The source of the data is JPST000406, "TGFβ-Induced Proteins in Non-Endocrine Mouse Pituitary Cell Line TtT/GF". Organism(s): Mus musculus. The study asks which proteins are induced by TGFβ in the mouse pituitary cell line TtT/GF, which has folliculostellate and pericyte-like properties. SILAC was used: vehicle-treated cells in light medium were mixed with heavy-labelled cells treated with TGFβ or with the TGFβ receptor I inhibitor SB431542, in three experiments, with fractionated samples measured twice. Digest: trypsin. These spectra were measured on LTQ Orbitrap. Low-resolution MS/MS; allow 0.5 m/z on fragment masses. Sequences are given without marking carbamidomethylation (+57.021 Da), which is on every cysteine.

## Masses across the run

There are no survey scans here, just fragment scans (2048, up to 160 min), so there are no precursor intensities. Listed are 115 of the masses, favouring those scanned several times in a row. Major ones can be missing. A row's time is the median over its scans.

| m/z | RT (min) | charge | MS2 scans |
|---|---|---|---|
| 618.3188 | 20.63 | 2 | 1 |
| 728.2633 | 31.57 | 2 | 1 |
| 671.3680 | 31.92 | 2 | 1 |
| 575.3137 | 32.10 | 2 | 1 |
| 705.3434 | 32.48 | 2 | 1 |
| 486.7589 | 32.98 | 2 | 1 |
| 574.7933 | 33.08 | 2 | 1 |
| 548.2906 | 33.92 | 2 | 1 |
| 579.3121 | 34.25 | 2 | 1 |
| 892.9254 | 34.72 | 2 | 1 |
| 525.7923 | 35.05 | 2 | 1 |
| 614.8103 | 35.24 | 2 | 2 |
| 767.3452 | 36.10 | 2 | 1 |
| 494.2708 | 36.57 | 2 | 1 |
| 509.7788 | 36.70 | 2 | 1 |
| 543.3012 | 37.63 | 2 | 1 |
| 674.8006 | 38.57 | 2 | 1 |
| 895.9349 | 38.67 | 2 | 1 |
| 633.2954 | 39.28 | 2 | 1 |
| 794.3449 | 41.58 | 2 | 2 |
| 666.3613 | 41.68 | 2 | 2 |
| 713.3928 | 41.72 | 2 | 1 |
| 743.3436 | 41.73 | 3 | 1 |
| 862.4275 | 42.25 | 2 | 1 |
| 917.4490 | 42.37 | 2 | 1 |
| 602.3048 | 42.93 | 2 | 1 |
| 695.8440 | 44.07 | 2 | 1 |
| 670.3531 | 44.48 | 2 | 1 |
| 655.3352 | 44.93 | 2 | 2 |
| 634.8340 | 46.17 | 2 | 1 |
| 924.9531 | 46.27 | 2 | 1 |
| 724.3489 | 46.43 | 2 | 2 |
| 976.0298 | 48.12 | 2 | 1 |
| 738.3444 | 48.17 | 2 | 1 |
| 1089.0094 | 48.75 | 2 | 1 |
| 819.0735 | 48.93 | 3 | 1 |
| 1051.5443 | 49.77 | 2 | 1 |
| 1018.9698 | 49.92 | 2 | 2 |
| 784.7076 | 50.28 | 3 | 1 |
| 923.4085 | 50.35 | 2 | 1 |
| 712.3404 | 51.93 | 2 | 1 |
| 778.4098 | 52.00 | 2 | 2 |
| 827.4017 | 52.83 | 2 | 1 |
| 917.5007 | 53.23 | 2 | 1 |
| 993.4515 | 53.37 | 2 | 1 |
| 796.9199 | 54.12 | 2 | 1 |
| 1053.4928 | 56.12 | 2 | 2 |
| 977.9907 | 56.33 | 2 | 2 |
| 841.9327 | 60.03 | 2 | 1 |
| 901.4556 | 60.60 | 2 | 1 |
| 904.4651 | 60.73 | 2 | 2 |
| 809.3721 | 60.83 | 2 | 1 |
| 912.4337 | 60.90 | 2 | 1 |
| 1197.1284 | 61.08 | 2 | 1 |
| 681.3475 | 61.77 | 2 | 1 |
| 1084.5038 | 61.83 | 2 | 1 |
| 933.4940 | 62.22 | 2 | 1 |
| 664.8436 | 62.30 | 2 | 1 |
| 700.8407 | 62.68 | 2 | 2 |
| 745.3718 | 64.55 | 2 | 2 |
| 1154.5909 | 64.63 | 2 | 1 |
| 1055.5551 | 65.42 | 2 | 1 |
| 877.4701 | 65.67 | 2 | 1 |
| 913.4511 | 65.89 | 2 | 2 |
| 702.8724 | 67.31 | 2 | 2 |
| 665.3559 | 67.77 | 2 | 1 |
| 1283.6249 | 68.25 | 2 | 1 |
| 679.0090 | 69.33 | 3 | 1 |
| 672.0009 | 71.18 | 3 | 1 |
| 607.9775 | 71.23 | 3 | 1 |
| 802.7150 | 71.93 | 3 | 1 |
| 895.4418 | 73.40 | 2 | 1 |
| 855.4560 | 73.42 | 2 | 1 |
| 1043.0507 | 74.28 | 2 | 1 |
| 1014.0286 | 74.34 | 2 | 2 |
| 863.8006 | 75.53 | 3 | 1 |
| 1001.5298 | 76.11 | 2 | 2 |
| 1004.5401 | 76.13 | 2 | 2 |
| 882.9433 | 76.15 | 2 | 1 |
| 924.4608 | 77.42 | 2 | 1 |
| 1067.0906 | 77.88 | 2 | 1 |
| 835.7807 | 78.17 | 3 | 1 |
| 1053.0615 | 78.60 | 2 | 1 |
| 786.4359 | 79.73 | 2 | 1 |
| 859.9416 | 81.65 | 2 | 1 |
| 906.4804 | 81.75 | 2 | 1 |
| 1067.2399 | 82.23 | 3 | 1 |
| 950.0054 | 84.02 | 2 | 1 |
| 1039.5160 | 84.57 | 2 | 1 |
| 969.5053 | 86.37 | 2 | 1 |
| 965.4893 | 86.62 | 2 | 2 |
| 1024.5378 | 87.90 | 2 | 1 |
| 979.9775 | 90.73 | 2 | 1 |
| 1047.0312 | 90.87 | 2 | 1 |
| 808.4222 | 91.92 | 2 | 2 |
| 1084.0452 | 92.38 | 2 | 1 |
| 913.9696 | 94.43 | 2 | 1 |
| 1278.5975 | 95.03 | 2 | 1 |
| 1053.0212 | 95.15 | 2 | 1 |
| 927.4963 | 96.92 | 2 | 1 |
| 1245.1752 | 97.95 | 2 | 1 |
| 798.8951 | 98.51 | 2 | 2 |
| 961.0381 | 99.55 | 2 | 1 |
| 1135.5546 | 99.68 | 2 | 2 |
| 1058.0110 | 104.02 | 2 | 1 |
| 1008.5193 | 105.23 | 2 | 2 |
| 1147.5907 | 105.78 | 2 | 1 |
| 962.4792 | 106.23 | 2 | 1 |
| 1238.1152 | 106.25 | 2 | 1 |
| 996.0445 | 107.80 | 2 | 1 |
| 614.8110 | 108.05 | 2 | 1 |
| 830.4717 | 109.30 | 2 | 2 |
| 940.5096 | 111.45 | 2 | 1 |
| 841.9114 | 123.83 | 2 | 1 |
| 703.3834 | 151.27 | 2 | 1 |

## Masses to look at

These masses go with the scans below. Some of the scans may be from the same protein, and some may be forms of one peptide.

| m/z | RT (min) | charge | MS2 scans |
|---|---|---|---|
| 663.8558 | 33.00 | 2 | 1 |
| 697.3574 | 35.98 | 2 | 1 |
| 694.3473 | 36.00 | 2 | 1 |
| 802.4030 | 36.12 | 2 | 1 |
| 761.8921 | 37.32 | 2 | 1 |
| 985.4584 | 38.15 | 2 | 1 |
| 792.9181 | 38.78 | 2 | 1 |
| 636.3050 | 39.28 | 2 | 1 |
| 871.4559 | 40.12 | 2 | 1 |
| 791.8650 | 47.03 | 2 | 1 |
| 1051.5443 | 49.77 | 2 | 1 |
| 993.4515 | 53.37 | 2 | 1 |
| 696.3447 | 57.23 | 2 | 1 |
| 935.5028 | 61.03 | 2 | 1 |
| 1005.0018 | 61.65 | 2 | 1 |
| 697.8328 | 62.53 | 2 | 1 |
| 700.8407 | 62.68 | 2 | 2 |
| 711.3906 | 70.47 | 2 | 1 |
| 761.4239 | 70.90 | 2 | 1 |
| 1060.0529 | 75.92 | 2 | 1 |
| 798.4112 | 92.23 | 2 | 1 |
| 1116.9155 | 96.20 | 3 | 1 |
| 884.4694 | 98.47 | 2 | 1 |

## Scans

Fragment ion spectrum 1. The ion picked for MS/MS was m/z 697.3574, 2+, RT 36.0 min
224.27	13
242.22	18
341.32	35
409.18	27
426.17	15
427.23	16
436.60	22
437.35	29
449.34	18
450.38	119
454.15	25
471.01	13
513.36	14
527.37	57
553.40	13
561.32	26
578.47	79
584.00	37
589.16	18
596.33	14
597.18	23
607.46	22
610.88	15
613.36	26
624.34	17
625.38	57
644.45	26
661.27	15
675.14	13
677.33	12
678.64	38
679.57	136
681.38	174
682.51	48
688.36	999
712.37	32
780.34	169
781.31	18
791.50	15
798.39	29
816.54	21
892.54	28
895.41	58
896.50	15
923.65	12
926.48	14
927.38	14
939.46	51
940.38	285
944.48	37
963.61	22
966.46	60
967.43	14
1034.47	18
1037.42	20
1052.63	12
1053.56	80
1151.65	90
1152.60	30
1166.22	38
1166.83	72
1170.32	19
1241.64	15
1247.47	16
Explained peaks:
- 688.36: precursor-H2O 2+
- 940.38: y8
- 780.34: y7
- 450.38: y4
- 1053.56: y9
- 578.47: y5
- 1166.83: y10
- 527.37: y9 2+
- 584.00: y10 2+
- 944.48: b8
- 341.32: b3
- 798.39: b7-H2O
- 437.35: b4-NH3
- 561.32: y5-NH3
- 597.18: b5-NH3
- 816.54: b7
- 781.31: y7 isotope
Proposed peptide: QVLICSDQPEAK[+6.0201], probability 0.99
Protein: Metalloreductase STEAP3 (Steap3, Q8CI59)

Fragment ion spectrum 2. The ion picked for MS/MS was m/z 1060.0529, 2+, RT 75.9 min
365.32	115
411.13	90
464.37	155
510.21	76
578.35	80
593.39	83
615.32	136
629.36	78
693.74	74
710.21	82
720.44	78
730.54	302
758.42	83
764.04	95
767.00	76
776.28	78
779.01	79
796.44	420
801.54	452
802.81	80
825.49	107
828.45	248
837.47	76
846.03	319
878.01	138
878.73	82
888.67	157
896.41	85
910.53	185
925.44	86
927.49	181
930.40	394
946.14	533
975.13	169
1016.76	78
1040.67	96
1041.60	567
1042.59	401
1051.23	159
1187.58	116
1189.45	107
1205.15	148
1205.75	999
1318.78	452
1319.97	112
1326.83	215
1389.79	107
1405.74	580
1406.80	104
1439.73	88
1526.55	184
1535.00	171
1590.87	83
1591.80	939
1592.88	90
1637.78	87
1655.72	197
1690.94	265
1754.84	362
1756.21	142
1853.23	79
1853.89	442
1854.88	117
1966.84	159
Explained peaks:
- 1205.75: y10
- 1591.80: y14
- 1405.74: y12
- 1041.60: y9-NH3
- 946.14: y17 2+
- 801.54: y7
- 1318.78: y11
- 1853.89: b17
- 796.44: y14 2+
- 1042.59: y9-NH3 isotope
- 930.40: y8
- 1754.84: b16
- 846.03: y15 2+
- 730.54: y6
- 1690.94: y15
- 828.45: b15 2+
- 1655.72: b15
- 910.53: y16 2+
- 1526.55: b14
- 927.49: b17 2+
- 1535.00: y13
- 1051.23: precursor-H2O 2+
- 1966.84: b18
- 464.37: y4
- 878.01: b16 2+
- 1854.88: b17 isotope
- 1187.58: y10-H2O
- 365.32: y3
- 1319.97: y11 isotope
- 1189.45: b11
- 1389.79: b13
- 1406.80: y12 isotope
- 1040.67: y9-H2O
- 764.04: b14 2+
- 411.13: b4-H2O
- 1592.88: y14 isotope
- 1637.78: b15-H2O
- 896.41: b9-H2O
- 593.39: y5
- 510.21: b5-H2O
Proposed peptide: VEAEVGESLFQEAHEVVLK[+6.0201], probability 0.99
Protein: Glutathione S-transferase theta-3 (Gstt3, Q99L20)

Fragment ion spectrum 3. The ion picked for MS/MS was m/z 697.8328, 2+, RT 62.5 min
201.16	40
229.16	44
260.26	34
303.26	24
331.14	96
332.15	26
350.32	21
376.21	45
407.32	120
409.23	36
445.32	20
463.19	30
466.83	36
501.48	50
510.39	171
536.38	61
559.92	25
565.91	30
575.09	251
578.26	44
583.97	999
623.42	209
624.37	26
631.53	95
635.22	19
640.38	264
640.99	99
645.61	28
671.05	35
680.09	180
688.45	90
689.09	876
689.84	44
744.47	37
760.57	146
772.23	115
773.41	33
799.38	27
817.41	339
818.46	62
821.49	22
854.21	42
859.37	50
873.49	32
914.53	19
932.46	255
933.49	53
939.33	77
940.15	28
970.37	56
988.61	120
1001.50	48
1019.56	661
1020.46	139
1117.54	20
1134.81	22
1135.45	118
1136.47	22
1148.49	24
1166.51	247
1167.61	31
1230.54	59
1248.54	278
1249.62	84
Explained peaks:
- 583.97: y10 2+
- 689.09: precursor-H2O 2+
- 1019.56: y9
- 817.41: y7
- 1248.54: b11
- 640.38: y11 2+
- 932.46: y8
- 1166.51: y10
- 623.42: y5
- 510.39: y9 2+
- 760.57: y6
- 1020.46: y9 isotope
- 407.32: y3
- 1135.45: b10
- 772.23: b7
- 631.53: y11-H2O 2+
- 1249.62: b11 isotope
- 818.46: y7 isotope
- 536.38: y4
- 1230.54: b11-H2O
- 970.37: b9-H2O
- 933.49: y8 isotope
- 859.37: b8
- 1001.50: y9-H2O
- 376.21: b3
- 578.26: b5
- 229.16: b2
- 201.16: a2
- 466.83: y8 2+
- 409.23: y7 2+
- 260.26: y2
- 773.41: b7 isotope
- 1167.61: y10 isotope
- 463.19: b4
- 799.38: y7-H2O
- 624.37: y5 isotope
- 1148.49: y10-H2O
- 1136.47: b10 isotope
- 445.32: b4-H2O
- 1117.54: b10-H2O
- 635.22: b6
- 914.53: y8-H2O
Proposed peptide: DLFSDGHSEFLK, probability 0.99
Protein: Protein disulfide-isomerase A3 (Pdia3, P27773)

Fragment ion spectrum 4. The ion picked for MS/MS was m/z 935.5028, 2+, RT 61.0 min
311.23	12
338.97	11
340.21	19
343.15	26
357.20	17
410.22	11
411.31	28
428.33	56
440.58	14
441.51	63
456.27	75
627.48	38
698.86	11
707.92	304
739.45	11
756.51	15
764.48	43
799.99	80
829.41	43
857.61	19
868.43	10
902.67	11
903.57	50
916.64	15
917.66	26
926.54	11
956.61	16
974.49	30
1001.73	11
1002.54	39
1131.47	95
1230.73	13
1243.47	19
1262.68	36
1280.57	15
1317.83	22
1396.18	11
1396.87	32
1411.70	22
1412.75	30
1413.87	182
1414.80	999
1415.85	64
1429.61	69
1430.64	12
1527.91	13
Explained peaks:
- 1414.80: y13
- 707.92: y13 2+
- 1131.47: y10
- 799.99: y15 2+
- 456.27: b5
- 1429.61: b14
- 1415.85: y13 isotope
- 441.51: y4
- 428.33: a5
- 903.57: y8
- 764.48: y14 2+
- 1002.54: y9
- 627.48: y6
- 1396.87: y13-H2O
- 1412.75: b14-NH3
- 343.15: b4
- 1411.70: b14-H2O
- 1317.83: y12
- 1430.64: b14 isotope
- 868.43: b9
Proposed peptide: VGDAIPSVEVFEGEPGK[+6.0201]K[+6.0201], probability 0.99
Protein: Peroxiredoxin-5, mitochondrial (Prdx5, P99029)

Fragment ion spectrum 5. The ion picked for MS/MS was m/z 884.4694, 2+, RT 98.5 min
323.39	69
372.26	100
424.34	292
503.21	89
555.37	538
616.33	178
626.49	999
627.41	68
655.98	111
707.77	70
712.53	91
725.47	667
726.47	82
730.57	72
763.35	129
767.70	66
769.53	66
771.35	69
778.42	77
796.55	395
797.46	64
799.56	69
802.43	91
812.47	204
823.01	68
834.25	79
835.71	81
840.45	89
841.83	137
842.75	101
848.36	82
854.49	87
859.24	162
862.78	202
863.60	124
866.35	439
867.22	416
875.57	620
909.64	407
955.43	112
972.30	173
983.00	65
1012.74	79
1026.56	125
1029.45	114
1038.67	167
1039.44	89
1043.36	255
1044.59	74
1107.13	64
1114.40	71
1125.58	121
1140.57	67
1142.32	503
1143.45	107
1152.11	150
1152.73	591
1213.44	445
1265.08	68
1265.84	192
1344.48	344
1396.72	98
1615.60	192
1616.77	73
Explained peaks:
- 626.49: y6
- 725.47: y7
- 875.57: precursor-H2O 2+
- 1152.73: y11
- 555.37: y5
- 1142.32: b10
- 1213.44: b11
- 909.64: y9
- 796.55: y8
- 1344.48: b12
- 424.34: y4
- 1043.36: b9
- 1265.84: y12
- 1615.60: b15
- 616.33: b5
- 972.30: b8
- 1038.67: y10
- 859.24: b7
- 763.35: y14 2+
- 1026.56: b9-NH3
- 1125.58: b10-NH3
- 955.43: b8-NH3
- 1143.45: b10 isotope
- 372.26: b3
- 1396.72: y13
- 712.53: b6-H2O
- 503.21: b4
- 726.47: y7 isotope
- 778.42: y8-H2O
- 1616.77: b15 isotope
- 730.57: b6
- 323.39: y3
- 627.41: y6 isotope
- 797.46: y8 isotope
Proposed peptide: LEEMINELAVAMTAVK[+6.0201], probability 0.99
Protein: Transmembrane emp24 domain-containing protein 2 (Tmed2, Q9R0Q3)

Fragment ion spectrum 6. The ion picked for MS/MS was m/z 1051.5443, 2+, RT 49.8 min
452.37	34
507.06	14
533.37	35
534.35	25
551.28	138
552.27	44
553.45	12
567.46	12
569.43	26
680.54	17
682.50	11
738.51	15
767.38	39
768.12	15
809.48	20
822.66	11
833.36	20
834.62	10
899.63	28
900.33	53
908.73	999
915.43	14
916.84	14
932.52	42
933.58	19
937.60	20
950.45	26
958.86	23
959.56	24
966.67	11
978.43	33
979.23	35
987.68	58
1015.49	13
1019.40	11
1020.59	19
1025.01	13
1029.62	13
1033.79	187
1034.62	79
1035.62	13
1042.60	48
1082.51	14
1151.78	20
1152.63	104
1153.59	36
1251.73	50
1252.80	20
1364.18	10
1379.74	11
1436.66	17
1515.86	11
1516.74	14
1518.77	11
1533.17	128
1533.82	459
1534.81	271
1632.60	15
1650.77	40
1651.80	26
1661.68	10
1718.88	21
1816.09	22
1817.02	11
Explained peaks:
- 908.73: y17 2+
- 1533.82: y14
- 1534.81: y14 isotope
- 551.28: b7-H2O
- 1152.63: y10
- 987.68: y19 2+
- 1251.73: y11
- 1042.60: precursor-H2O 2+
- 932.52: b11-H2O
- 1650.77: b17
- 767.38: y14 2+
- 1153.59: y10 isotope
- 452.37: y4
- 899.63: y17-H2O 2+
- 569.43: b7
- 950.45: b11
- 1651.80: b17 isotope
- 958.86: y18 2+
- 1816.09: y17
- 1718.88: y16
- 809.48: y7
- 1252.80: y11 isotope
- 933.58: b11-H2O isotope
- 1817.02: y17 isotope
Proposed peptide: GAGTPGQPGQVSQQELDTVVK[+6.0201], probability 0.99
Protein: Protein ERGIC-53 (Lman1, Q9D0F3)

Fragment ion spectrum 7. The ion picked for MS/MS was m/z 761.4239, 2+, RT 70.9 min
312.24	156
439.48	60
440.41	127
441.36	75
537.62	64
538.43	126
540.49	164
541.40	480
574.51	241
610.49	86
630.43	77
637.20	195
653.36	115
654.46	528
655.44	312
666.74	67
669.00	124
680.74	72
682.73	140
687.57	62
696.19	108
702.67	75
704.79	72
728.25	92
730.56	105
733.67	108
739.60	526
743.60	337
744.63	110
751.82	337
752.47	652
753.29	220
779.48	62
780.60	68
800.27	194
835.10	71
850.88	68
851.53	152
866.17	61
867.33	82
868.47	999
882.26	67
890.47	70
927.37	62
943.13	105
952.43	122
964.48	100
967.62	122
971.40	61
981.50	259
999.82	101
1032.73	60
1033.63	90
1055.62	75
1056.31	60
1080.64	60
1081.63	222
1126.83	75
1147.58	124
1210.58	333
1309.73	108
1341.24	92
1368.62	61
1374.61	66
Explained peaks:
- 868.47: y7
- 752.47: precursor-H2O 2+
- 654.46: y5 or b6
- 541.40: y4
- 1210.58: y10
- 981.50: b9
- 1081.63: y9
- 312.24: y2 or b3
- 851.53: b8-NH3 or y7-NH3
- 440.41: y3
- 538.43: b5-NH3
- 967.62: y8
- 1309.73: y11
- 964.48: b9-NH3
Proposed peptide: LVVENVDVLTQMR[+6.0201], probability 0.99
Protein: Nck-associated protein 1 (Nckap1, P28660)

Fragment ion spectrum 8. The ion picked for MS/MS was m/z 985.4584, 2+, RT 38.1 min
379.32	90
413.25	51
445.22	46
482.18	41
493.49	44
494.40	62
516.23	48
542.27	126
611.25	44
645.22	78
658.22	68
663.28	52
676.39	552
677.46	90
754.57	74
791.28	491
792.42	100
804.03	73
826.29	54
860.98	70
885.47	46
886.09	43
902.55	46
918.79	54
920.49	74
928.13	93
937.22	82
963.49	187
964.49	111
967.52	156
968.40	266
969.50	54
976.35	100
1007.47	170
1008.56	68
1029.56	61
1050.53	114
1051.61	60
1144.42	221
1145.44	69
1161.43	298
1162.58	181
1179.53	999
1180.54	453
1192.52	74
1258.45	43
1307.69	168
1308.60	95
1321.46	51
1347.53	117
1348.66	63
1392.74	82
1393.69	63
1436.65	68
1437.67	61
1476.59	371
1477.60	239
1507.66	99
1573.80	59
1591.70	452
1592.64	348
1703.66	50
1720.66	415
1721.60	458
Explained peaks:
- 1179.53: b10
- 676.39: y6-H2O
- 791.28: y7
- 1721.60: b15 isotope
- 1180.54: b10 isotope
- 1591.70: b14
- 1720.66: b15
- 1476.59: b13
- 1592.64: b14 isotope
- 1161.43: b10-H2O
- 1477.60: b13 isotope
- 1144.42: y10
- 963.49: b8
- 1162.58: b10-H2O isotope
- 1007.47: y9
- 1307.69: y11
- 1347.53: b12
- 1050.53: b9
- 964.49: b8 isotope
- 976.35: precursor-H2O 2+
- 792.42: y7 isotope
- 1507.66: y13
- 1308.60: y11 isotope
- 928.13: b16 2+
- 379.32: y3
- 677.46: y6-H2O isotope
- 645.22: b6-H2O
- 754.57: y13 2+
- 920.49: y8
- 804.03: y14 2+
- 1145.44: y10 isotope
- 1008.56: y9 isotope
- 1436.65: y12
- 1348.66: b12 isotope
- 494.40: y4
- 1437.67: y12 isotope
- 1051.61: b9 isotope
- 1573.80: b14-H2O
- 826.29: b7
- 663.28: b6
- 516.23: b5-H2O
- 445.22: b4-H2O
- 902.55: y8-H2O
- 885.47: y15 2+
- 1258.45: b11-H2O
Proposed peptide: SLYVAEYHSEPAEDEK[+6.0201]P, probability 0.99
Protein: Probable ATP-dependent RNA helicase DDX6 (Ddx6, P54823)

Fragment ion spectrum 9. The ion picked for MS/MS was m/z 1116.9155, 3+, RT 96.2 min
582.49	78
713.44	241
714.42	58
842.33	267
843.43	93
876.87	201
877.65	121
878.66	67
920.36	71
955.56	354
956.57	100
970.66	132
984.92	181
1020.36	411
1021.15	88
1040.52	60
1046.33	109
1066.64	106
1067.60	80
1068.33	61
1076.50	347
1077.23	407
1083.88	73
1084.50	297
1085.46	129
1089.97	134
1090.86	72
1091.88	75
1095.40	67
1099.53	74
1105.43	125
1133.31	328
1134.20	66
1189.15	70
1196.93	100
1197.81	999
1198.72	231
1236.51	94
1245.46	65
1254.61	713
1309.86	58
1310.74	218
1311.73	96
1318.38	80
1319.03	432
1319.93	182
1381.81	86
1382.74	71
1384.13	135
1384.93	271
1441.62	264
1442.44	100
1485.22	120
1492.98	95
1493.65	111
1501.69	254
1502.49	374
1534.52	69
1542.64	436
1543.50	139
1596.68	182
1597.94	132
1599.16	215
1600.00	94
Explained peaks:
- 1197.81: b22 2+ or y10
- 1254.61: b23 2+
- 1542.64: b28 2+
- 1319.03: b24 2+
- 1020.36: b19 2+
- 955.56: y8
- 1076.50: b20 2+
- 1133.31: b21 2+
- 1084.50: y9
- 842.33: y7
- 1441.62: b26 2+
- 1501.69: y27 2+
- 713.44: y6
- 1310.74: y11
- 1599.16: b29 2+
- 876.87: b16 2+
- 1596.68: y14
- 1384.13: b25 2+
- 1085.46: y9 isotope
- 1485.22: b27 2+
- 1046.33: y28 3+
- 1066.64: y9-H2O or b29 3+
- 956.57: y8 isotope
- 1311.73: y11 isotope
- 1236.51: y22 2+
- 843.43: y7 isotope
- 1381.81: y12
- 582.49: y5
- 920.36: b17 2+
- 1382.74: y12 isotope
- 714.42: y6 isotope
- 1309.86: b24-H2O 2+
Proposed peptide: IVK[+6.0201]PNGEK[+6.0201]PDEFESGISQALLELEMNSDLK[+6.0201], probability 0.99
Protein: Small ribosomal subunit protein eS7 (Rps7, P62082)

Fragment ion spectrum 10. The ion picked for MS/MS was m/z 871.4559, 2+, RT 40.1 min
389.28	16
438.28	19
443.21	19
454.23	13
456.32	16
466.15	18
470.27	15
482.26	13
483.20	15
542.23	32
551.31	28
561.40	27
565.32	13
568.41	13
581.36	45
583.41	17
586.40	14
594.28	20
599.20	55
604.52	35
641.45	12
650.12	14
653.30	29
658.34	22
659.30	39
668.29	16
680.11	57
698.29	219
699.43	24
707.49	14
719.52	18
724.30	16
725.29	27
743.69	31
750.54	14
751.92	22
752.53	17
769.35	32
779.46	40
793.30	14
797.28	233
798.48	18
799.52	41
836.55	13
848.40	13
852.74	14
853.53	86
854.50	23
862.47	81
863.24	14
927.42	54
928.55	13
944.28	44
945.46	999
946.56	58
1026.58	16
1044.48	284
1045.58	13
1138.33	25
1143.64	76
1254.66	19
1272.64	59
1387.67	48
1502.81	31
Explained peaks:
- 945.46: y8
- 1044.48: y9
- 797.28: b8
- 698.29: b7
- 862.47: precursor-H2O 2+
- 1143.64: y10
- 1272.64: y11
- 946.56: y8 isotope
- 599.20: b6
- 927.42: y8-H2O
- 1387.67: y12
- 581.36: b6-H2O
- 779.46: b8-H2O
- 604.52: y5
- 769.35: a8
- 1502.81: b14
- 699.43: b7 isotope
- 751.92: b14 2+
- 798.48: b8 isotope
- 928.55: y8-H2O isotope
- 1045.58: y9 isotope
Proposed peptide: VGVVDEVVPEDQVHSK[+6.0201], probability 0.99
Protein: Enoyl-CoA delta isomerase 1, mitochondrial (Eci1, P42125)

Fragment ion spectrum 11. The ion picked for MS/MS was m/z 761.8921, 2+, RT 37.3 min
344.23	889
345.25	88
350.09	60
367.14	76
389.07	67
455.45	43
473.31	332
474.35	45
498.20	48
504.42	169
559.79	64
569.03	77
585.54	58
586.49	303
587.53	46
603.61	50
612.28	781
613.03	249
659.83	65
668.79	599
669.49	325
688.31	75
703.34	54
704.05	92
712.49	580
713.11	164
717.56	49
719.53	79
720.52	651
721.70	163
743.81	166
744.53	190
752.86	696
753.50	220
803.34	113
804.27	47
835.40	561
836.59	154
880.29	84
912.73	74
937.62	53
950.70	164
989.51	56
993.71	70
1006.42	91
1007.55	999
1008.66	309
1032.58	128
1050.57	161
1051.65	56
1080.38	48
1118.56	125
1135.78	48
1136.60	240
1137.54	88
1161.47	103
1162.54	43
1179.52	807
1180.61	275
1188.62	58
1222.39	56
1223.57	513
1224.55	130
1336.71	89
Explained peaks:
- 1007.55: y8
- 344.23: y2
- 1179.52: b11
- 612.28: y10 2+
- 752.86: precursor-H2O 2+
- 720.52: y5
- 668.79: y11 2+
- 712.49: y12 2+
- 835.40: y6
- 1223.57: y10
- 473.31: y3
- 1008.66: y8 isotope
- 586.49: y4
- 1180.61: b11 isotope
- 1136.60: y9
- 504.42: y8 2+
- 950.70: y7
- 721.70: y5 isotope
- 1050.57: b10
- 836.59: y6 isotope
- 1224.55: y10 isotope
- 1032.58: b10-H2O
- 1118.56: y9-H2O
- 803.34: b8
- 1161.47: b11-H2O
- 1336.71: y11
- 1137.54: y9 isotope
- 569.03: y9 2+
- 688.31: b7
- 1051.65: b10 isotope
- 989.51: y8-H2O
- 937.62: b9
- 498.20: b5-H2O
- 804.27: b8 isotope
- 587.53: y4 isotope
- 474.35: y3 isotope
Proposed peptide: VSISEGDDK[+6.0201]IEYR[+6.0201], probability 0.99
Protein: rRNA 2'-O-methyltransferase fibrillarin (Fbl, P35550)

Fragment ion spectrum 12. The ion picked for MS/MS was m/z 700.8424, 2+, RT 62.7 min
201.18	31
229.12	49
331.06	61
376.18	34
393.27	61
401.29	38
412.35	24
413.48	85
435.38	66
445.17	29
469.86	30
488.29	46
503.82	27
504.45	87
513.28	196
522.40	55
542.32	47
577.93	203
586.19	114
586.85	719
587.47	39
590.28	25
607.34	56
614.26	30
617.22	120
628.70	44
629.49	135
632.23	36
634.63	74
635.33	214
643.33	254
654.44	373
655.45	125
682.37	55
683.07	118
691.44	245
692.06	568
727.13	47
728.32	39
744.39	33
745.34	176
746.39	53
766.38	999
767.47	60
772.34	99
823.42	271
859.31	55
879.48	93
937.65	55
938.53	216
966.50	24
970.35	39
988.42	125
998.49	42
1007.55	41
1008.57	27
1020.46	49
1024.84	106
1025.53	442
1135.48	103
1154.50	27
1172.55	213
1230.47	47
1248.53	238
Relative to scan 3, the neutral mass is about 6.02 Da heavier. The peaks in common include scan 3's b2, b3, b6, b7, b8, b10 and b11. Shifted by that mass: that scan's y3 to 413.48, y4 to 542.32, y5 to 629.49, y6 to 766.38, y7 to 823.42.
Explained peaks:
- 766.38: y6
- 586.85: y10 2+
- 692.06: precursor-H2O 2+
- 1025.53: y9
- 823.42: y7
- 643.33: y11 2+
- 1248.53: b11
- 938.53: y8
- 635.33: b6
- 1172.55: y10
- 577.93: y10-H2O 2+
- 513.28: y9 2+
- 629.49: y5
- 988.42: b9
- 617.22: b6-H2O
- 1135.48: b10
- 772.34: b7
- 504.45: y9-H2O 2+
- 413.48: y3
- 435.38: a4
- 767.47: y6 isotope
- 607.34: a6
- 859.31: b8
- 229.12: b2
- 542.32: y4
- 1230.47: b11-H2O
- 1007.55: y9-H2O
- 970.35: b9-H2O
- 376.18: b3
- 744.39: a7
- 201.18: a2
- 469.86: y8 2+
- 445.17: b4-H2O
- 1154.50: y10-H2O
- 412.35: y7 2+
Proposed peptide: DLFSDGHSEFLK[+6.0201], probability 0.99
Protein: Protein disulfide-isomerase A3 (Pdia3, P27773)

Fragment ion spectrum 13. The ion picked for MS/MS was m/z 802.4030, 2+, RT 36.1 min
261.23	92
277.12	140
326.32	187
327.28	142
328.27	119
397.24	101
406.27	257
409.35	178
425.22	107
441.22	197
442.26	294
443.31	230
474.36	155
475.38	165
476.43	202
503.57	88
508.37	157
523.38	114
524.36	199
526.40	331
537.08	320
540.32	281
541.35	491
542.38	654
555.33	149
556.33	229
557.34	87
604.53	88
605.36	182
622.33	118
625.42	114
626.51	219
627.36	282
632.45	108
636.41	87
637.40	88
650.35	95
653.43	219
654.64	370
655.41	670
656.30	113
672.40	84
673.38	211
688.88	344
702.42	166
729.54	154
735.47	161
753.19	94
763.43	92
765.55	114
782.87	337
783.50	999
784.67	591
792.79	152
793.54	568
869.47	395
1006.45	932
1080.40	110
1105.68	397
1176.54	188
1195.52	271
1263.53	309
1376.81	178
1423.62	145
Explained peaks:
- 1006.45: y8
- 793.54: precursor-H2O 2+
- 1105.68: y9
- 869.47: y7
- 688.88: y12 2+
- 1263.53: y11
- 1195.52: b11
- 653.43: y5
- 476.43: b9 2+
- 524.36: y4
- 1176.54: y10
- 409.35: y3
- 1376.81: y12
- 735.47: b7
- 1423.62: b13
- 1080.40: b10
- 632.45: y11 2+
- 753.19: y13 2+
- 636.41: y5-NH3
Proposed peptide: VQISAVHSEEDIDR[+6.0201], probability 0.99
Protein: 2-amino-3-ketobutyrate coenzyme A ligase, mitochondrial (Gcat, O88986)

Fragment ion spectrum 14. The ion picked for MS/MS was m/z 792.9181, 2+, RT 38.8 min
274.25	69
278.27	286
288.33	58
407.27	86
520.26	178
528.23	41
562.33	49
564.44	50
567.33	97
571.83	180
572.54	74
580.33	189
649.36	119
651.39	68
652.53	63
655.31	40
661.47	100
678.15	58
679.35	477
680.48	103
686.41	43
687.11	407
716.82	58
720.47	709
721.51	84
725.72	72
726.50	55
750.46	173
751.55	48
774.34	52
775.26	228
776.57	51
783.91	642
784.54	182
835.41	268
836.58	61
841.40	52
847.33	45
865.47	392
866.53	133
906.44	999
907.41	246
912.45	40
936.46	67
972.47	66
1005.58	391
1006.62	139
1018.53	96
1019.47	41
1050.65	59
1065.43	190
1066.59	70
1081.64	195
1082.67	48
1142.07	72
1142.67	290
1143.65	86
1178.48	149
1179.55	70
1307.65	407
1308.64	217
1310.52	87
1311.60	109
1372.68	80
Explained peaks:
- 906.44: y8
- 720.47: y6
- 783.91: precursor-H2O 2+
- 679.35: b6
- 687.11: y12 2+
- 1307.65: b12
- 865.47: b8
- 1005.58: y9
- 1142.67: y10
- 278.27: y2
- 835.41: y7
- 907.41: y8 isotope
- 1308.64: b12 isotope
- 1065.43: b10
- 580.33: b5
- 571.83: y10 2+
- 520.26: y4
- 750.46: b7
- 1178.48: b11
- 1006.62: y9 isotope
- 866.53: b8 isotope
- 649.36: y5
- 680.48: b6 isotope
- 661.47: b6-H2O
- 407.27: y3
- 1143.65: y10 isotope
- 721.51: y6 isotope
- 1372.68: y12
- 1066.59: b10 isotope
- 1179.55: b11 isotope
- 651.39: a6
- 936.46: b9
- 836.58: y7 isotope
- 562.33: b5-H2O
- 751.55: b7 isotope
- 847.33: b8-H2O
Proposed peptide: VLTEHVADAELEPR[+6.0201], probability 0.99
Protein: 5-hydroxymethyl-dUMP N-hydrolase (Dnph1, Q80VJ3)

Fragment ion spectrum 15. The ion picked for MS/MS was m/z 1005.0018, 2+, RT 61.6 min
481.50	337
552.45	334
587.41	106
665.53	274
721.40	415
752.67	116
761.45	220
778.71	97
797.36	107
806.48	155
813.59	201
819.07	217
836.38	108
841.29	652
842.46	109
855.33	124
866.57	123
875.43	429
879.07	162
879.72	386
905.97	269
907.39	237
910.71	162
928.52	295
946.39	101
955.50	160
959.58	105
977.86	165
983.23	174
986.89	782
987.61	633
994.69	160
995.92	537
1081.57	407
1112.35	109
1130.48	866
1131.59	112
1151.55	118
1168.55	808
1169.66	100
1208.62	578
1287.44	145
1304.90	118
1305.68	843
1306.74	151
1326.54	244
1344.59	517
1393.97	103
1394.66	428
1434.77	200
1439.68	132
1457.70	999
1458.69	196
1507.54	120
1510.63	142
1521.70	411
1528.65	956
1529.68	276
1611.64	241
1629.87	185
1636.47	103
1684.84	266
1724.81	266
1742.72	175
Explained peaks:
- 1457.70: b13
- 1528.65: b14
- 1130.48: b10
- 1305.68: y12
- 1168.55: y11
- 841.29: b7
- 995.92: precursor-H2O 2+
- 1344.59: b12
- 875.43: y16 2+
- 1521.70: y14
- 1081.57: y10
- 879.72: y8
- 481.50: y4
- 552.45: y5
- 928.52: b8
- 1529.68: b14 isotope
- 665.53: y6
- 1724.81: b16-H2O
- 1326.54: b12-H2O
- 1611.64: b15-H2O
- 761.45: y14 2+ or y7-NH3
- 819.07: y15 2+
- 1434.77: y13
- 1458.69: b13 isotope
- 1629.87: b15
- 1742.72: b16
- 994.69: y9
- 955.50: y17 2+
- 1306.74: y12 isotope
- 1510.63: b14-H2O
- 1439.68: b13-H2O
- 1151.55: y11-NH3
- 1131.59: b10 isotope
- 842.46: b7 isotope
- 1112.35: b10-H2O
- 1169.66: y11 isotope
- 778.71: y7
Proposed peptide: VCIDSEHSSDTLLATLNK[+6.0201], probability 0.99
Protein: Copper transport protein ATOX1 (Atox1, O08997)

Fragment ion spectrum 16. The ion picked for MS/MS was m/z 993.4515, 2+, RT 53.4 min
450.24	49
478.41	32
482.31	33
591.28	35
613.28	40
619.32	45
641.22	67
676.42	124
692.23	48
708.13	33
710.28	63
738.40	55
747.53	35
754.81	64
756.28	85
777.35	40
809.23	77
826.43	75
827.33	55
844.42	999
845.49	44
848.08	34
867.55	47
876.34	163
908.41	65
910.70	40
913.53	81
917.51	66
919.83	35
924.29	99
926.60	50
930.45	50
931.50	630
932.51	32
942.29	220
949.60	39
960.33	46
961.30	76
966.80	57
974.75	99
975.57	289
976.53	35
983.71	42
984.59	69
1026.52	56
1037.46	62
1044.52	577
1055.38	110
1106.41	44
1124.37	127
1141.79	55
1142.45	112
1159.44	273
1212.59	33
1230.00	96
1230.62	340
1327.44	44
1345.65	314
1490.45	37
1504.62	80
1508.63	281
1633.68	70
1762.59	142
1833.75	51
Explained peaks:
- 844.42: y8
- 931.50: y9
- 1044.52: y10
- 1230.62: y12
- 1345.65: y13
- 1508.63: y14
- 1159.44: y11
- 942.29: b8
- 876.34: y16 2+
- 1762.59: b16
- 1124.37: b10-H2O
- 676.42: y6
- 1142.45: b10
- 1055.38: b9
- 924.29: b8-H2O
- 756.28: b6
- 1504.62: b14
- 809.23: b7-H2O
- 826.43: y8-H2O
- 1633.68: b15
- 984.59: precursor-H2O 2+
- 641.22: b5
- 754.81: y14 2+
- 1037.46: b9-H2O
- 1026.52: y10-H2O
- 738.40: b6-H2O
- 1833.75: b17
- 450.24: a4
- 619.32: y5
- 845.49: y8 isotope
- 613.28: a5
- 919.83: y17 2+
- 848.08: y15 2+
- 482.31: y4
- 1212.59: y12-H2O
- 932.51: y9 isotope
Proposed peptide: FSGWYDADLSPAGHEEAK[+6.0201], probability 0.99
Protein: Phosphoglycerate mutase 1 (Pgam1, Q9DBJ1)

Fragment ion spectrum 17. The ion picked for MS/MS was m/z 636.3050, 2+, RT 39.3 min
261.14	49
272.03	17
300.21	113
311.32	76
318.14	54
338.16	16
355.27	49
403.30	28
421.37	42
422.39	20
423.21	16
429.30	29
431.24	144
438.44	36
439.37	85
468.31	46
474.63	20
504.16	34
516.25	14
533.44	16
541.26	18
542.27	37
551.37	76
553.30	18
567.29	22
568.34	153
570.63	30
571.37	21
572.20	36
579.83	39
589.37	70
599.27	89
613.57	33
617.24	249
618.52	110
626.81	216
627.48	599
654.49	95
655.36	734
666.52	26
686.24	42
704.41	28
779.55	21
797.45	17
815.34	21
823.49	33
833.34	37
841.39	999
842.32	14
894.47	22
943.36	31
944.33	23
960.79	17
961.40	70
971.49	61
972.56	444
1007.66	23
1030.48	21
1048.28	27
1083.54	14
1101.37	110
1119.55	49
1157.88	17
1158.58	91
Explained peaks:
- 841.39: y7
- 655.36: y6
- 627.48: precursor-H2O 2+
- 972.56: y8
- 617.24: b5
- 568.34: y5
- 431.24: b4
- 300.21: b3
- 1101.37: y9 or b10-H2O
- 1158.58: y10
- 599.27: b5-H2O
- 439.37: y4
- 311.32: y3
- 961.40: b8
- 589.37: a5
- 1119.55: b10
- 686.24: b6-H2O
- 579.83: y10 2+
- 833.34: b7
- 823.49: y7-H2O
- 943.36: b8-H2O
- 403.30: a4
- 704.41: b6
- 815.34: b7-H2O
- 1030.48: b9-H2O
- 842.32: y7 isotope
- 1083.54: y9-H2O
Proposed peptide: LGEMWSEQSAK[+6.0201], probability 0.99
Protein: High mobility group protein B2 (Hmgb2, P30681)

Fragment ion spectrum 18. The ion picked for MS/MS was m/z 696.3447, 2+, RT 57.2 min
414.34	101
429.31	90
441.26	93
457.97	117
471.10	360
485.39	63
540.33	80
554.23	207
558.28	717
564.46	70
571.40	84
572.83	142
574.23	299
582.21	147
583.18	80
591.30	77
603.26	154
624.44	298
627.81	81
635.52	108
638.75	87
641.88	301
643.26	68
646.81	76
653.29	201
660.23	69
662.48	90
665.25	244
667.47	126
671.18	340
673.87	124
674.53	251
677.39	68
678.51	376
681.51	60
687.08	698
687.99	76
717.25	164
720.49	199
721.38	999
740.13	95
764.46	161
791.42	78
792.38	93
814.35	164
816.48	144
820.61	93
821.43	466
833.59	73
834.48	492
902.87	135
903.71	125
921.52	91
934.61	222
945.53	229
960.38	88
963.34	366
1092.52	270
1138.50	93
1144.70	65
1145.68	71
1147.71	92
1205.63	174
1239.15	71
Explained peaks:
- 721.38: y6
- 558.28: y5 or b5
- 687.08: precursor-H2O 2+
- 834.48: y7 or b7
- 963.34: y8
- 471.10: y4
- 1092.52: y9
- 653.29: b6-H2O
- 1205.63: y10
- 816.48: b7-H2O or y7-H2O
- 414.34: y3
- 1138.50: b10
- 921.52: b8
- 429.31: b4
- 960.38: b9-H2O
- 540.33: b5-H2O or y5-H2O
- 646.81: y11 2+
Proposed peptide: VSLEEIYSGCTK[+6.0201], probability 0.99
Protein: DnaJ homolog subfamily B member 4 (Dnajb4, Q9D832) (or a close relative)

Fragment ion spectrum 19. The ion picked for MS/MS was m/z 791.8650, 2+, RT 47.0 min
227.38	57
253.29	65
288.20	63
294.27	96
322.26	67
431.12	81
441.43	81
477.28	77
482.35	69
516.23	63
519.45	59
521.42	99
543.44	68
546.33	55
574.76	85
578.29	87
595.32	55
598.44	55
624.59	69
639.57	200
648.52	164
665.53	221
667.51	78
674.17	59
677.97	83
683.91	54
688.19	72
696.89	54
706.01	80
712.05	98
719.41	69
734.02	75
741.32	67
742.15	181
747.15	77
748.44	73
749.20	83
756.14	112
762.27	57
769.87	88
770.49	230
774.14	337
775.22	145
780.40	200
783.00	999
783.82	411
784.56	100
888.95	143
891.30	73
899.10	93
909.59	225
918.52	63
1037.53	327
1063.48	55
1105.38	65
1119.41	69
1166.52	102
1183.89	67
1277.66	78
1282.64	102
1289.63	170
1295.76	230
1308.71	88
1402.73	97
Explained peaks:
- 783.00: precursor-H2O 2+
- 1037.53: y8
- 1295.76: y10
- 909.59: y7
- 665.53: y5
- 780.40: y6
- 639.57: y10-H2O 2+
- 1289.63: b10
- 648.52: y10 2+ or y5-NH3
- 1166.52: y9
- 1402.73: b11
- 294.27: y2
- 1277.66: y10-H2O
- 288.20: b2
- 918.52: b7
- 519.45: y8 2+
- 546.33: b4
Proposed peptide: TWEEQEDSFHLR[+6.0201], probability 0.99
Protein: Splicing factor Cactin (Cactin, Q9CS00)

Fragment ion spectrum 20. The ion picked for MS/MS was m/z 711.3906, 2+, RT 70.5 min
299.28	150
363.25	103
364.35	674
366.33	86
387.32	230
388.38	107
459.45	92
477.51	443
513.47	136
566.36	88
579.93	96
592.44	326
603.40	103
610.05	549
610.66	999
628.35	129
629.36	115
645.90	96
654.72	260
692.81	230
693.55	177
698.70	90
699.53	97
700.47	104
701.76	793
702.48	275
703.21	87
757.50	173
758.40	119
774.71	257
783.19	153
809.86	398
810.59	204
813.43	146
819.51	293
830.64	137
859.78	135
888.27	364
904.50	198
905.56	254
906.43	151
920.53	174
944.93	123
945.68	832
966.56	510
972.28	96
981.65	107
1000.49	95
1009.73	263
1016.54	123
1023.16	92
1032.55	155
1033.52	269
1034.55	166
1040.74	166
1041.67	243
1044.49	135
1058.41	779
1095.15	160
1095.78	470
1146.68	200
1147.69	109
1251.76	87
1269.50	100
Explained peaks:
- 945.68: b9
- 1058.41: b10
- 364.35: y3
- 966.56: y8
- 1095.78: y9
- 477.51: y4
- 592.44: y5
- 819.51: y7
- 702.48: precursor-H2O 2+
- 1041.67: b10-NH3
- 1040.74: b10-H2O
- 299.28: a4
- 813.43: b8-NH3
- 830.64: b8
- 700.47: b7-NH3
- 603.40: b6
- 699.53: b7-H2O
- 459.45: y4-H2O
- 1251.76: y11 or b12-H2O
Proposed peptide: LGGVEFNIDLPNK[+6.0201], probability 0.99
Protein: Copper transport protein ATOX1 (Atox1, O08997)

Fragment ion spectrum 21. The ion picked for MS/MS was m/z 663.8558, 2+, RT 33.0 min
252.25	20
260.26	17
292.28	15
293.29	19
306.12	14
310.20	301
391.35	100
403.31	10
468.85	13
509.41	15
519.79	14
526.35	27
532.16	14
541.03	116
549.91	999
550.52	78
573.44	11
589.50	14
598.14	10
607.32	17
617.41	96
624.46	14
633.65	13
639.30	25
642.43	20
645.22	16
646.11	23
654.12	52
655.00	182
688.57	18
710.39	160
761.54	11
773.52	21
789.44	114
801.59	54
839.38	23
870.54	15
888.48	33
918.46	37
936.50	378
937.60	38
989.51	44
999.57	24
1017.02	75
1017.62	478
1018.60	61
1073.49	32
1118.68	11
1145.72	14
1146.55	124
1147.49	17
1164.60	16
Explained peaks:
- 549.91: y9 2+
- 1017.62: b9
- 936.50: y8
- 310.20: y2
- 655.00: precursor-H2O 2+
- 710.39: y6
- 1146.55: b10
- 541.03: y9-H2O 2+
- 391.35: b3
- 617.41: b5
- 1018.60: b9 isotope
- 801.59: b7
- 989.51: a9
- 937.60: y8 isotope
- 918.46: y8-H2O
- 888.48: b8
- 526.35: y4
- 639.30: y5
- 999.57: b9-H2O
- 839.38: y7
- 773.52: a7
- 1147.49: b10 isotope
Proposed peptide: IDR[+6.0201]PEAISEER[+6.0201], probability 0.99
Protein: Small COPII coat GTPase SAR1B (Sar1b, Q9CQC9)

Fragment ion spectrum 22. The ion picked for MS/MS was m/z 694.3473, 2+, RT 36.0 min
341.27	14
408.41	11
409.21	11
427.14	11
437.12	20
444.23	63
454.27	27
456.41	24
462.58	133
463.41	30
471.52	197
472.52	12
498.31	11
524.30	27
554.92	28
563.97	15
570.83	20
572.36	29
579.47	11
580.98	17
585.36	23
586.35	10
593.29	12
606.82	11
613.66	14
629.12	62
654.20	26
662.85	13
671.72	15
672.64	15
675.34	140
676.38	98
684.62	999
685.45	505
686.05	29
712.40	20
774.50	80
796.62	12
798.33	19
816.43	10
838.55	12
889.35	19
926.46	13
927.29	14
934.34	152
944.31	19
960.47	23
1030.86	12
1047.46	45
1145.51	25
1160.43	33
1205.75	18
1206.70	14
Compared with scan 1, the neutral mass is about 6.02 Da lighter. Moved by the same mass: that scan's y4 to 444.23, y5 to 572.36, y7 to 774.50, y8 to 934.34, y9 to 1047.46.
Explained peaks:
- 934.34: y8
- 774.50: y7
- 444.23: y4
- 1047.46: y9
- 1160.43: y10
- 572.36: y5
- 524.30: y9 2+
- 454.27: b4
Proposed peptide: QVLICSDQPEAK, probability 0.99
Protein: Metalloreductase STEAP3 (Steap3, Q8CI59)

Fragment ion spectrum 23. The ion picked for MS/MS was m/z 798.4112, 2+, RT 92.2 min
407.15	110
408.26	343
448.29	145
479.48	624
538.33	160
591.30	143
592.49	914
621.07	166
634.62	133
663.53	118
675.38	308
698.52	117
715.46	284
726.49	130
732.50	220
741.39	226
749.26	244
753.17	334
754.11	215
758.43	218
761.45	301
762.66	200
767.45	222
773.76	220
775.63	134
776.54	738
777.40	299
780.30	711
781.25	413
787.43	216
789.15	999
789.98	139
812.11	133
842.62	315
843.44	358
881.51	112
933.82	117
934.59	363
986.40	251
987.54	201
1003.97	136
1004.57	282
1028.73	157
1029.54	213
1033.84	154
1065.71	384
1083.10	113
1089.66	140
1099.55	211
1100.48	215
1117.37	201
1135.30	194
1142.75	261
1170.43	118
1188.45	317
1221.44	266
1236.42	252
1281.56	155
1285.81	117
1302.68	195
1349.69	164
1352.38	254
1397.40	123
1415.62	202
Explained peaks:
- 789.15: precursor-H2O 2+
- 592.49: y5
- 479.48: y4
- 1065.71: y9
- 934.59: y8
- 408.26: y3
- 1004.57: b9
- 1100.48: b10-NH3
- 1099.55: b10-H2O
- 1302.68: b12
- 698.52: y12 2+
Proposed peptide: SLNSEMDNILANLR[+6.0201], probability 0.99
Protein: Trifunctional enzyme subunit alpha, mitochondrial (Hadha, Q8BMS1)

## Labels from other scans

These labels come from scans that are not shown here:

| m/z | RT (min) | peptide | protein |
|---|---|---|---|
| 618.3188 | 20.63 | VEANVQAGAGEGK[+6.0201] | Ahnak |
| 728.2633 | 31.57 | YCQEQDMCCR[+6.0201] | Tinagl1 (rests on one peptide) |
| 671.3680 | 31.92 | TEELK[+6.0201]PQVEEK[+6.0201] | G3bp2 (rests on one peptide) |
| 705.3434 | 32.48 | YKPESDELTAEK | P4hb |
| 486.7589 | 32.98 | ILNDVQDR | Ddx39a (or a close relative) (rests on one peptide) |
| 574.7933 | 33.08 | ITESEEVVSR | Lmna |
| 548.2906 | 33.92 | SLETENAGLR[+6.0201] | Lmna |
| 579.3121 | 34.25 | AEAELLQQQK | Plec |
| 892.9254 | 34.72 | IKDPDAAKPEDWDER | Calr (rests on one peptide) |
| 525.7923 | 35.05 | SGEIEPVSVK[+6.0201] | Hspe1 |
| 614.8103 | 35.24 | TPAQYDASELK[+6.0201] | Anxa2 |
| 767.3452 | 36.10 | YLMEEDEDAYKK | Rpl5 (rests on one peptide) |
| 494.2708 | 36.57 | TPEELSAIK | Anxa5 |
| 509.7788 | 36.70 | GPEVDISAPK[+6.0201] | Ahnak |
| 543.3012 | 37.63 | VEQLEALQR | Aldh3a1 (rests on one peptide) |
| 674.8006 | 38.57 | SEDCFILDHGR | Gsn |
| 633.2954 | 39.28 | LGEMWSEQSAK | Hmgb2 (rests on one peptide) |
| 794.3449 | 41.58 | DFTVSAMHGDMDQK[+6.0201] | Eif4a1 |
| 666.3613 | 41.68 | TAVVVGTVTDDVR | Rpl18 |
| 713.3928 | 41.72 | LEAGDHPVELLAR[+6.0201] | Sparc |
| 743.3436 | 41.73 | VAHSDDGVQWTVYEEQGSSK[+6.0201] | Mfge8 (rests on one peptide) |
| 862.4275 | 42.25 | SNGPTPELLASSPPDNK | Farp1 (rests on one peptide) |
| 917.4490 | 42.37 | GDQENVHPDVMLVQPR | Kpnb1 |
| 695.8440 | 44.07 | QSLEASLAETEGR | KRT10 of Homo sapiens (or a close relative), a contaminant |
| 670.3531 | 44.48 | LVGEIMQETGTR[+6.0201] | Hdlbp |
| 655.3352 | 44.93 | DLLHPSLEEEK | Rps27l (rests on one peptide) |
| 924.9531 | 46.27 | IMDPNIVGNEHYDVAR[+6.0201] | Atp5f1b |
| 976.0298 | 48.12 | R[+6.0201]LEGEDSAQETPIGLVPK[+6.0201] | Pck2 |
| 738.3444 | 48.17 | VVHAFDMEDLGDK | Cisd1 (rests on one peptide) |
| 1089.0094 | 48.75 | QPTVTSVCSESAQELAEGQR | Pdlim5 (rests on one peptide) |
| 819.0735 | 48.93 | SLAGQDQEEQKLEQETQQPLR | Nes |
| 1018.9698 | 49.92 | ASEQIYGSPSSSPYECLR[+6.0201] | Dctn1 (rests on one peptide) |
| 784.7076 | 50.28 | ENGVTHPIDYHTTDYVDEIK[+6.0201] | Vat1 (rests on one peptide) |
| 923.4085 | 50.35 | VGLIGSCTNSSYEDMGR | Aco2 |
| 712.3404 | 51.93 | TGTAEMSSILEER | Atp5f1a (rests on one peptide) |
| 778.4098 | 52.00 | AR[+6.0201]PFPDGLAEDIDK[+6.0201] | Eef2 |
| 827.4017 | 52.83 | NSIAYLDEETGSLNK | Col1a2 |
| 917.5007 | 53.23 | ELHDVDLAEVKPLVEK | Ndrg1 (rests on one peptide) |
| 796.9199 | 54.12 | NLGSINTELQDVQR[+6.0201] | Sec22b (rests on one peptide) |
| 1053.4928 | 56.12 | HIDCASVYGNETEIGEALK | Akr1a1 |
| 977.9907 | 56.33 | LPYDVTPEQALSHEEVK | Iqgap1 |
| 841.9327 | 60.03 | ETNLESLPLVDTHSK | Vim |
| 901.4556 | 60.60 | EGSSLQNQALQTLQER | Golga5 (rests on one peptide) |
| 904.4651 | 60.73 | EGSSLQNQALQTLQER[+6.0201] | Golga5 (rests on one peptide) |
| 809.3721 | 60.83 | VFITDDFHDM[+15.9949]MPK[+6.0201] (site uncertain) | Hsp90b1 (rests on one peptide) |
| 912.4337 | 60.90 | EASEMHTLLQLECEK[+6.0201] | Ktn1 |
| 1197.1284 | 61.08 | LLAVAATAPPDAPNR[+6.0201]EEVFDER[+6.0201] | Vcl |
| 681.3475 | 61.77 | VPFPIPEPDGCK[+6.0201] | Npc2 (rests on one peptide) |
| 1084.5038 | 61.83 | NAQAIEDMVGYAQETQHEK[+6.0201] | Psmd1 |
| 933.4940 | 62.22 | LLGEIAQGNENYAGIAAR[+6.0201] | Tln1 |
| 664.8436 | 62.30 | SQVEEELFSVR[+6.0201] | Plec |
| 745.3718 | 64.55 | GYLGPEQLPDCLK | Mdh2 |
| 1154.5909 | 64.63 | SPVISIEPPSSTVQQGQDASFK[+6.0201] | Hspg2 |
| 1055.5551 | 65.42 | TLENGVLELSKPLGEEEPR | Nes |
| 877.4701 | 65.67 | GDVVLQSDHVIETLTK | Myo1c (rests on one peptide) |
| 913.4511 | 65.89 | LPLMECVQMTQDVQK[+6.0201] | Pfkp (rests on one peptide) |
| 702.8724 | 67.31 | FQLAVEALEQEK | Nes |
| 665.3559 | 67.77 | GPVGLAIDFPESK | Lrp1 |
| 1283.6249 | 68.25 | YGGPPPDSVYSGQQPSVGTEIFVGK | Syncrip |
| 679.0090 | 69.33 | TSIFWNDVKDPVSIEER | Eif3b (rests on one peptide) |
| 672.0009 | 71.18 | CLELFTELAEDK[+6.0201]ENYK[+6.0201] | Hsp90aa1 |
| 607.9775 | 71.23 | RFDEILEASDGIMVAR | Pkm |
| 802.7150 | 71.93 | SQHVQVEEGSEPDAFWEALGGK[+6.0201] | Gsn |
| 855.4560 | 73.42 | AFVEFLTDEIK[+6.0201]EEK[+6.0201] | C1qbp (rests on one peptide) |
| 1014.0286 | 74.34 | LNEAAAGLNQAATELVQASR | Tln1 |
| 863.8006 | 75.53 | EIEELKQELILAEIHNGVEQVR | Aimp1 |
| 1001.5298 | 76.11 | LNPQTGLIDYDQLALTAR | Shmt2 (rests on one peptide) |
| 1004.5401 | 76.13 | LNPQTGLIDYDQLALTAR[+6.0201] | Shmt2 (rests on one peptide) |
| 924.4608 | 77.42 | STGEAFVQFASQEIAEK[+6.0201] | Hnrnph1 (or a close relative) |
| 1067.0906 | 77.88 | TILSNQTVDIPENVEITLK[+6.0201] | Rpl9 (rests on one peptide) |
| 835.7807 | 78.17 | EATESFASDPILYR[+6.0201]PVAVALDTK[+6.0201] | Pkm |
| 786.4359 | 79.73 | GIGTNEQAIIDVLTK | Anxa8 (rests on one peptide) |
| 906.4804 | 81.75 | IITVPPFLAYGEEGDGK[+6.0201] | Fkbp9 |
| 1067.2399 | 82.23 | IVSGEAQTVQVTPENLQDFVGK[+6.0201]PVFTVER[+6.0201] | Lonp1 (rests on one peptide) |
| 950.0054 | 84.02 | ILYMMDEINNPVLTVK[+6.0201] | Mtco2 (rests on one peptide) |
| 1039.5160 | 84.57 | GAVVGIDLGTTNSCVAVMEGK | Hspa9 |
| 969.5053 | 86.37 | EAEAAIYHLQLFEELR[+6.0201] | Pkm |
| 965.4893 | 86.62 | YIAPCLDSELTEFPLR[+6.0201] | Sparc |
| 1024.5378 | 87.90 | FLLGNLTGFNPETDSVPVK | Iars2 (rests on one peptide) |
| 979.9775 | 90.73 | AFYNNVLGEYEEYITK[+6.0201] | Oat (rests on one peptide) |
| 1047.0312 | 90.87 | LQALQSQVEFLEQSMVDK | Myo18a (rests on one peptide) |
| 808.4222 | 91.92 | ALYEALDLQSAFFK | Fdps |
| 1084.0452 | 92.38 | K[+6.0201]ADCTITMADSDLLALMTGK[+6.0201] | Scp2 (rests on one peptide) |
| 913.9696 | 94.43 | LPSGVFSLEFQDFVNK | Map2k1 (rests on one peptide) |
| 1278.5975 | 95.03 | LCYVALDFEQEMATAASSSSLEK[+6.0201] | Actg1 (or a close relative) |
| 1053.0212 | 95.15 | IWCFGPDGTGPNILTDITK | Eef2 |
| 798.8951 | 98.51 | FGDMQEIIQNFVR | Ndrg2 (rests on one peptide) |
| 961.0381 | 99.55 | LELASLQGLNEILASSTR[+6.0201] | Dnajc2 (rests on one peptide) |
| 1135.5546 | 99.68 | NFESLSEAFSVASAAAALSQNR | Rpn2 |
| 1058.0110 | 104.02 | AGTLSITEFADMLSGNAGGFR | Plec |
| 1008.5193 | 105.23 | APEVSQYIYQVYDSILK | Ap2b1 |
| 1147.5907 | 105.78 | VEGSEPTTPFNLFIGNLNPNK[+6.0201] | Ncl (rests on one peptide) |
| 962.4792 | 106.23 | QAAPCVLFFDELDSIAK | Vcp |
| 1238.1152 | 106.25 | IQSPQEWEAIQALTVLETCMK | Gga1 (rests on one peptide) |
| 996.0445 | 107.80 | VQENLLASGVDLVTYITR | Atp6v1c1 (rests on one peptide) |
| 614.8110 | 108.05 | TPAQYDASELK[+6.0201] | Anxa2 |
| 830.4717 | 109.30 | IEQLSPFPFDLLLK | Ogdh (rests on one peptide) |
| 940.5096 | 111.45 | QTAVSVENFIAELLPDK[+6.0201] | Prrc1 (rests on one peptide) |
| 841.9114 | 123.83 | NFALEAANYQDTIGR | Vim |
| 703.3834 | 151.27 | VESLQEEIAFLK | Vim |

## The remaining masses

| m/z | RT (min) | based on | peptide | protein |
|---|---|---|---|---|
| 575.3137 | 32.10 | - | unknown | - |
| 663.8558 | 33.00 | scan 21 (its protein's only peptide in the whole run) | IDR[+6.0201]PEAISEER[+6.0201] | Sar1b (rests on one peptide) |
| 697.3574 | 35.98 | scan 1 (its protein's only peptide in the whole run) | QVLICSDQPEAK[+6.0201] | Steap3 (rests on one peptide) |
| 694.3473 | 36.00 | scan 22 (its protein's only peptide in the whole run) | QVLICSDQPEAK | Steap3 (rests on one peptide) |
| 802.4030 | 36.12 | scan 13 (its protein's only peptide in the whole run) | VQISAVHSEEDIDR[+6.0201] | Gcat (rests on one peptide) |
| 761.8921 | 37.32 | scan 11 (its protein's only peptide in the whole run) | VSISEGDDK[+6.0201]IEYR[+6.0201] | Fbl (rests on one peptide) |
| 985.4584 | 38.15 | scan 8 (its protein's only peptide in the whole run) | SLYVAEYHSEPAEDEK[+6.0201]P | Ddx6 (rests on one peptide) |
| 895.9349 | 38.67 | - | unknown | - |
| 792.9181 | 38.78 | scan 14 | VLTEHVADAELEPR[+6.0201] | Dnph1 |
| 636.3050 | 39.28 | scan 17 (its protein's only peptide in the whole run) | LGEMWSEQSAK[+6.0201] | Hmgb2 (rests on one peptide) |
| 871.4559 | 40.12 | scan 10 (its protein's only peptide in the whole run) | VGVVDEVVPEDQVHSK[+6.0201] | Eci1 (rests on one peptide) |
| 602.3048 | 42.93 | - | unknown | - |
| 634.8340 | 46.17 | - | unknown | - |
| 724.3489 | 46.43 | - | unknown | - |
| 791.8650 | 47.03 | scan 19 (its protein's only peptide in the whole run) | TWEEQEDSFHLR[+6.0201] | Cactin (rests on one peptide) |
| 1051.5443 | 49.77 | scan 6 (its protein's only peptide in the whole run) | GAGTPGQPGQVSQQELDTVVK[+6.0201] | Lman1 (rests on one peptide) |
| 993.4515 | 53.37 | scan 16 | FSGWYDADLSPAGHEEAK[+6.0201] | Pgam1 |
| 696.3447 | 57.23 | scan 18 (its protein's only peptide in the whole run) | VSLEEIYSGCTK[+6.0201] | Dnajb4 (or a close relative) (rests on one peptide) |
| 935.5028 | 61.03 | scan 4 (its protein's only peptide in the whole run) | VGDAIPSVEVFEGEPGK[+6.0201]K[+6.0201] | Prdx5 (rests on one peptide) |
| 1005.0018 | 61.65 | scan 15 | VCIDSEHSSDTLLATLNK[+6.0201] | Atox1 |
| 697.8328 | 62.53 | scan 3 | DLFSDGHSEFLK | Pdia3 |
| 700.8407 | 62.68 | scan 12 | DLFSDGHSEFLK[+6.0201] | Pdia3 |
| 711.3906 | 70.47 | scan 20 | LGGVEFNIDLPNK[+6.0201] | Atox1 |
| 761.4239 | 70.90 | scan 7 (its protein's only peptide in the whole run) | LVVENVDVLTQMR[+6.0201] | Nckap1 (rests on one peptide) |
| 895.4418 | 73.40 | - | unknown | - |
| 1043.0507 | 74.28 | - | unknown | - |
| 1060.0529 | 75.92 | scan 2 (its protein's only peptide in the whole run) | VEAEVGESLFQEAHEVVLK[+6.0201] | Gstt3 (rests on one peptide) |
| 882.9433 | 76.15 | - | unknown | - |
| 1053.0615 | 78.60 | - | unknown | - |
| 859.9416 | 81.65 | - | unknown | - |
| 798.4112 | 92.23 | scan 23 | SLNSEMDNILANLR[+6.0201] | Hadha |
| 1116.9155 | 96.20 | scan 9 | IVK[+6.0201]PNGEK[+6.0201]PDEFESGISQALLELEMNSDLK[+6.0201] | Rps7 |
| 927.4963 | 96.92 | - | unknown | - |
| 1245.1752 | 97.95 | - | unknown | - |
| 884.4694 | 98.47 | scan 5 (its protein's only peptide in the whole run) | LEEMINELAVAMTAVK[+6.0201] | Tmed2 (rests on one peptide) |

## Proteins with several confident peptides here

- Scans 15 and 20: 2 peptides of Copper transport protein ATOX1 (Atox1, O08997). These scans cover residues 26-38 and 40-57 of its 68 residues.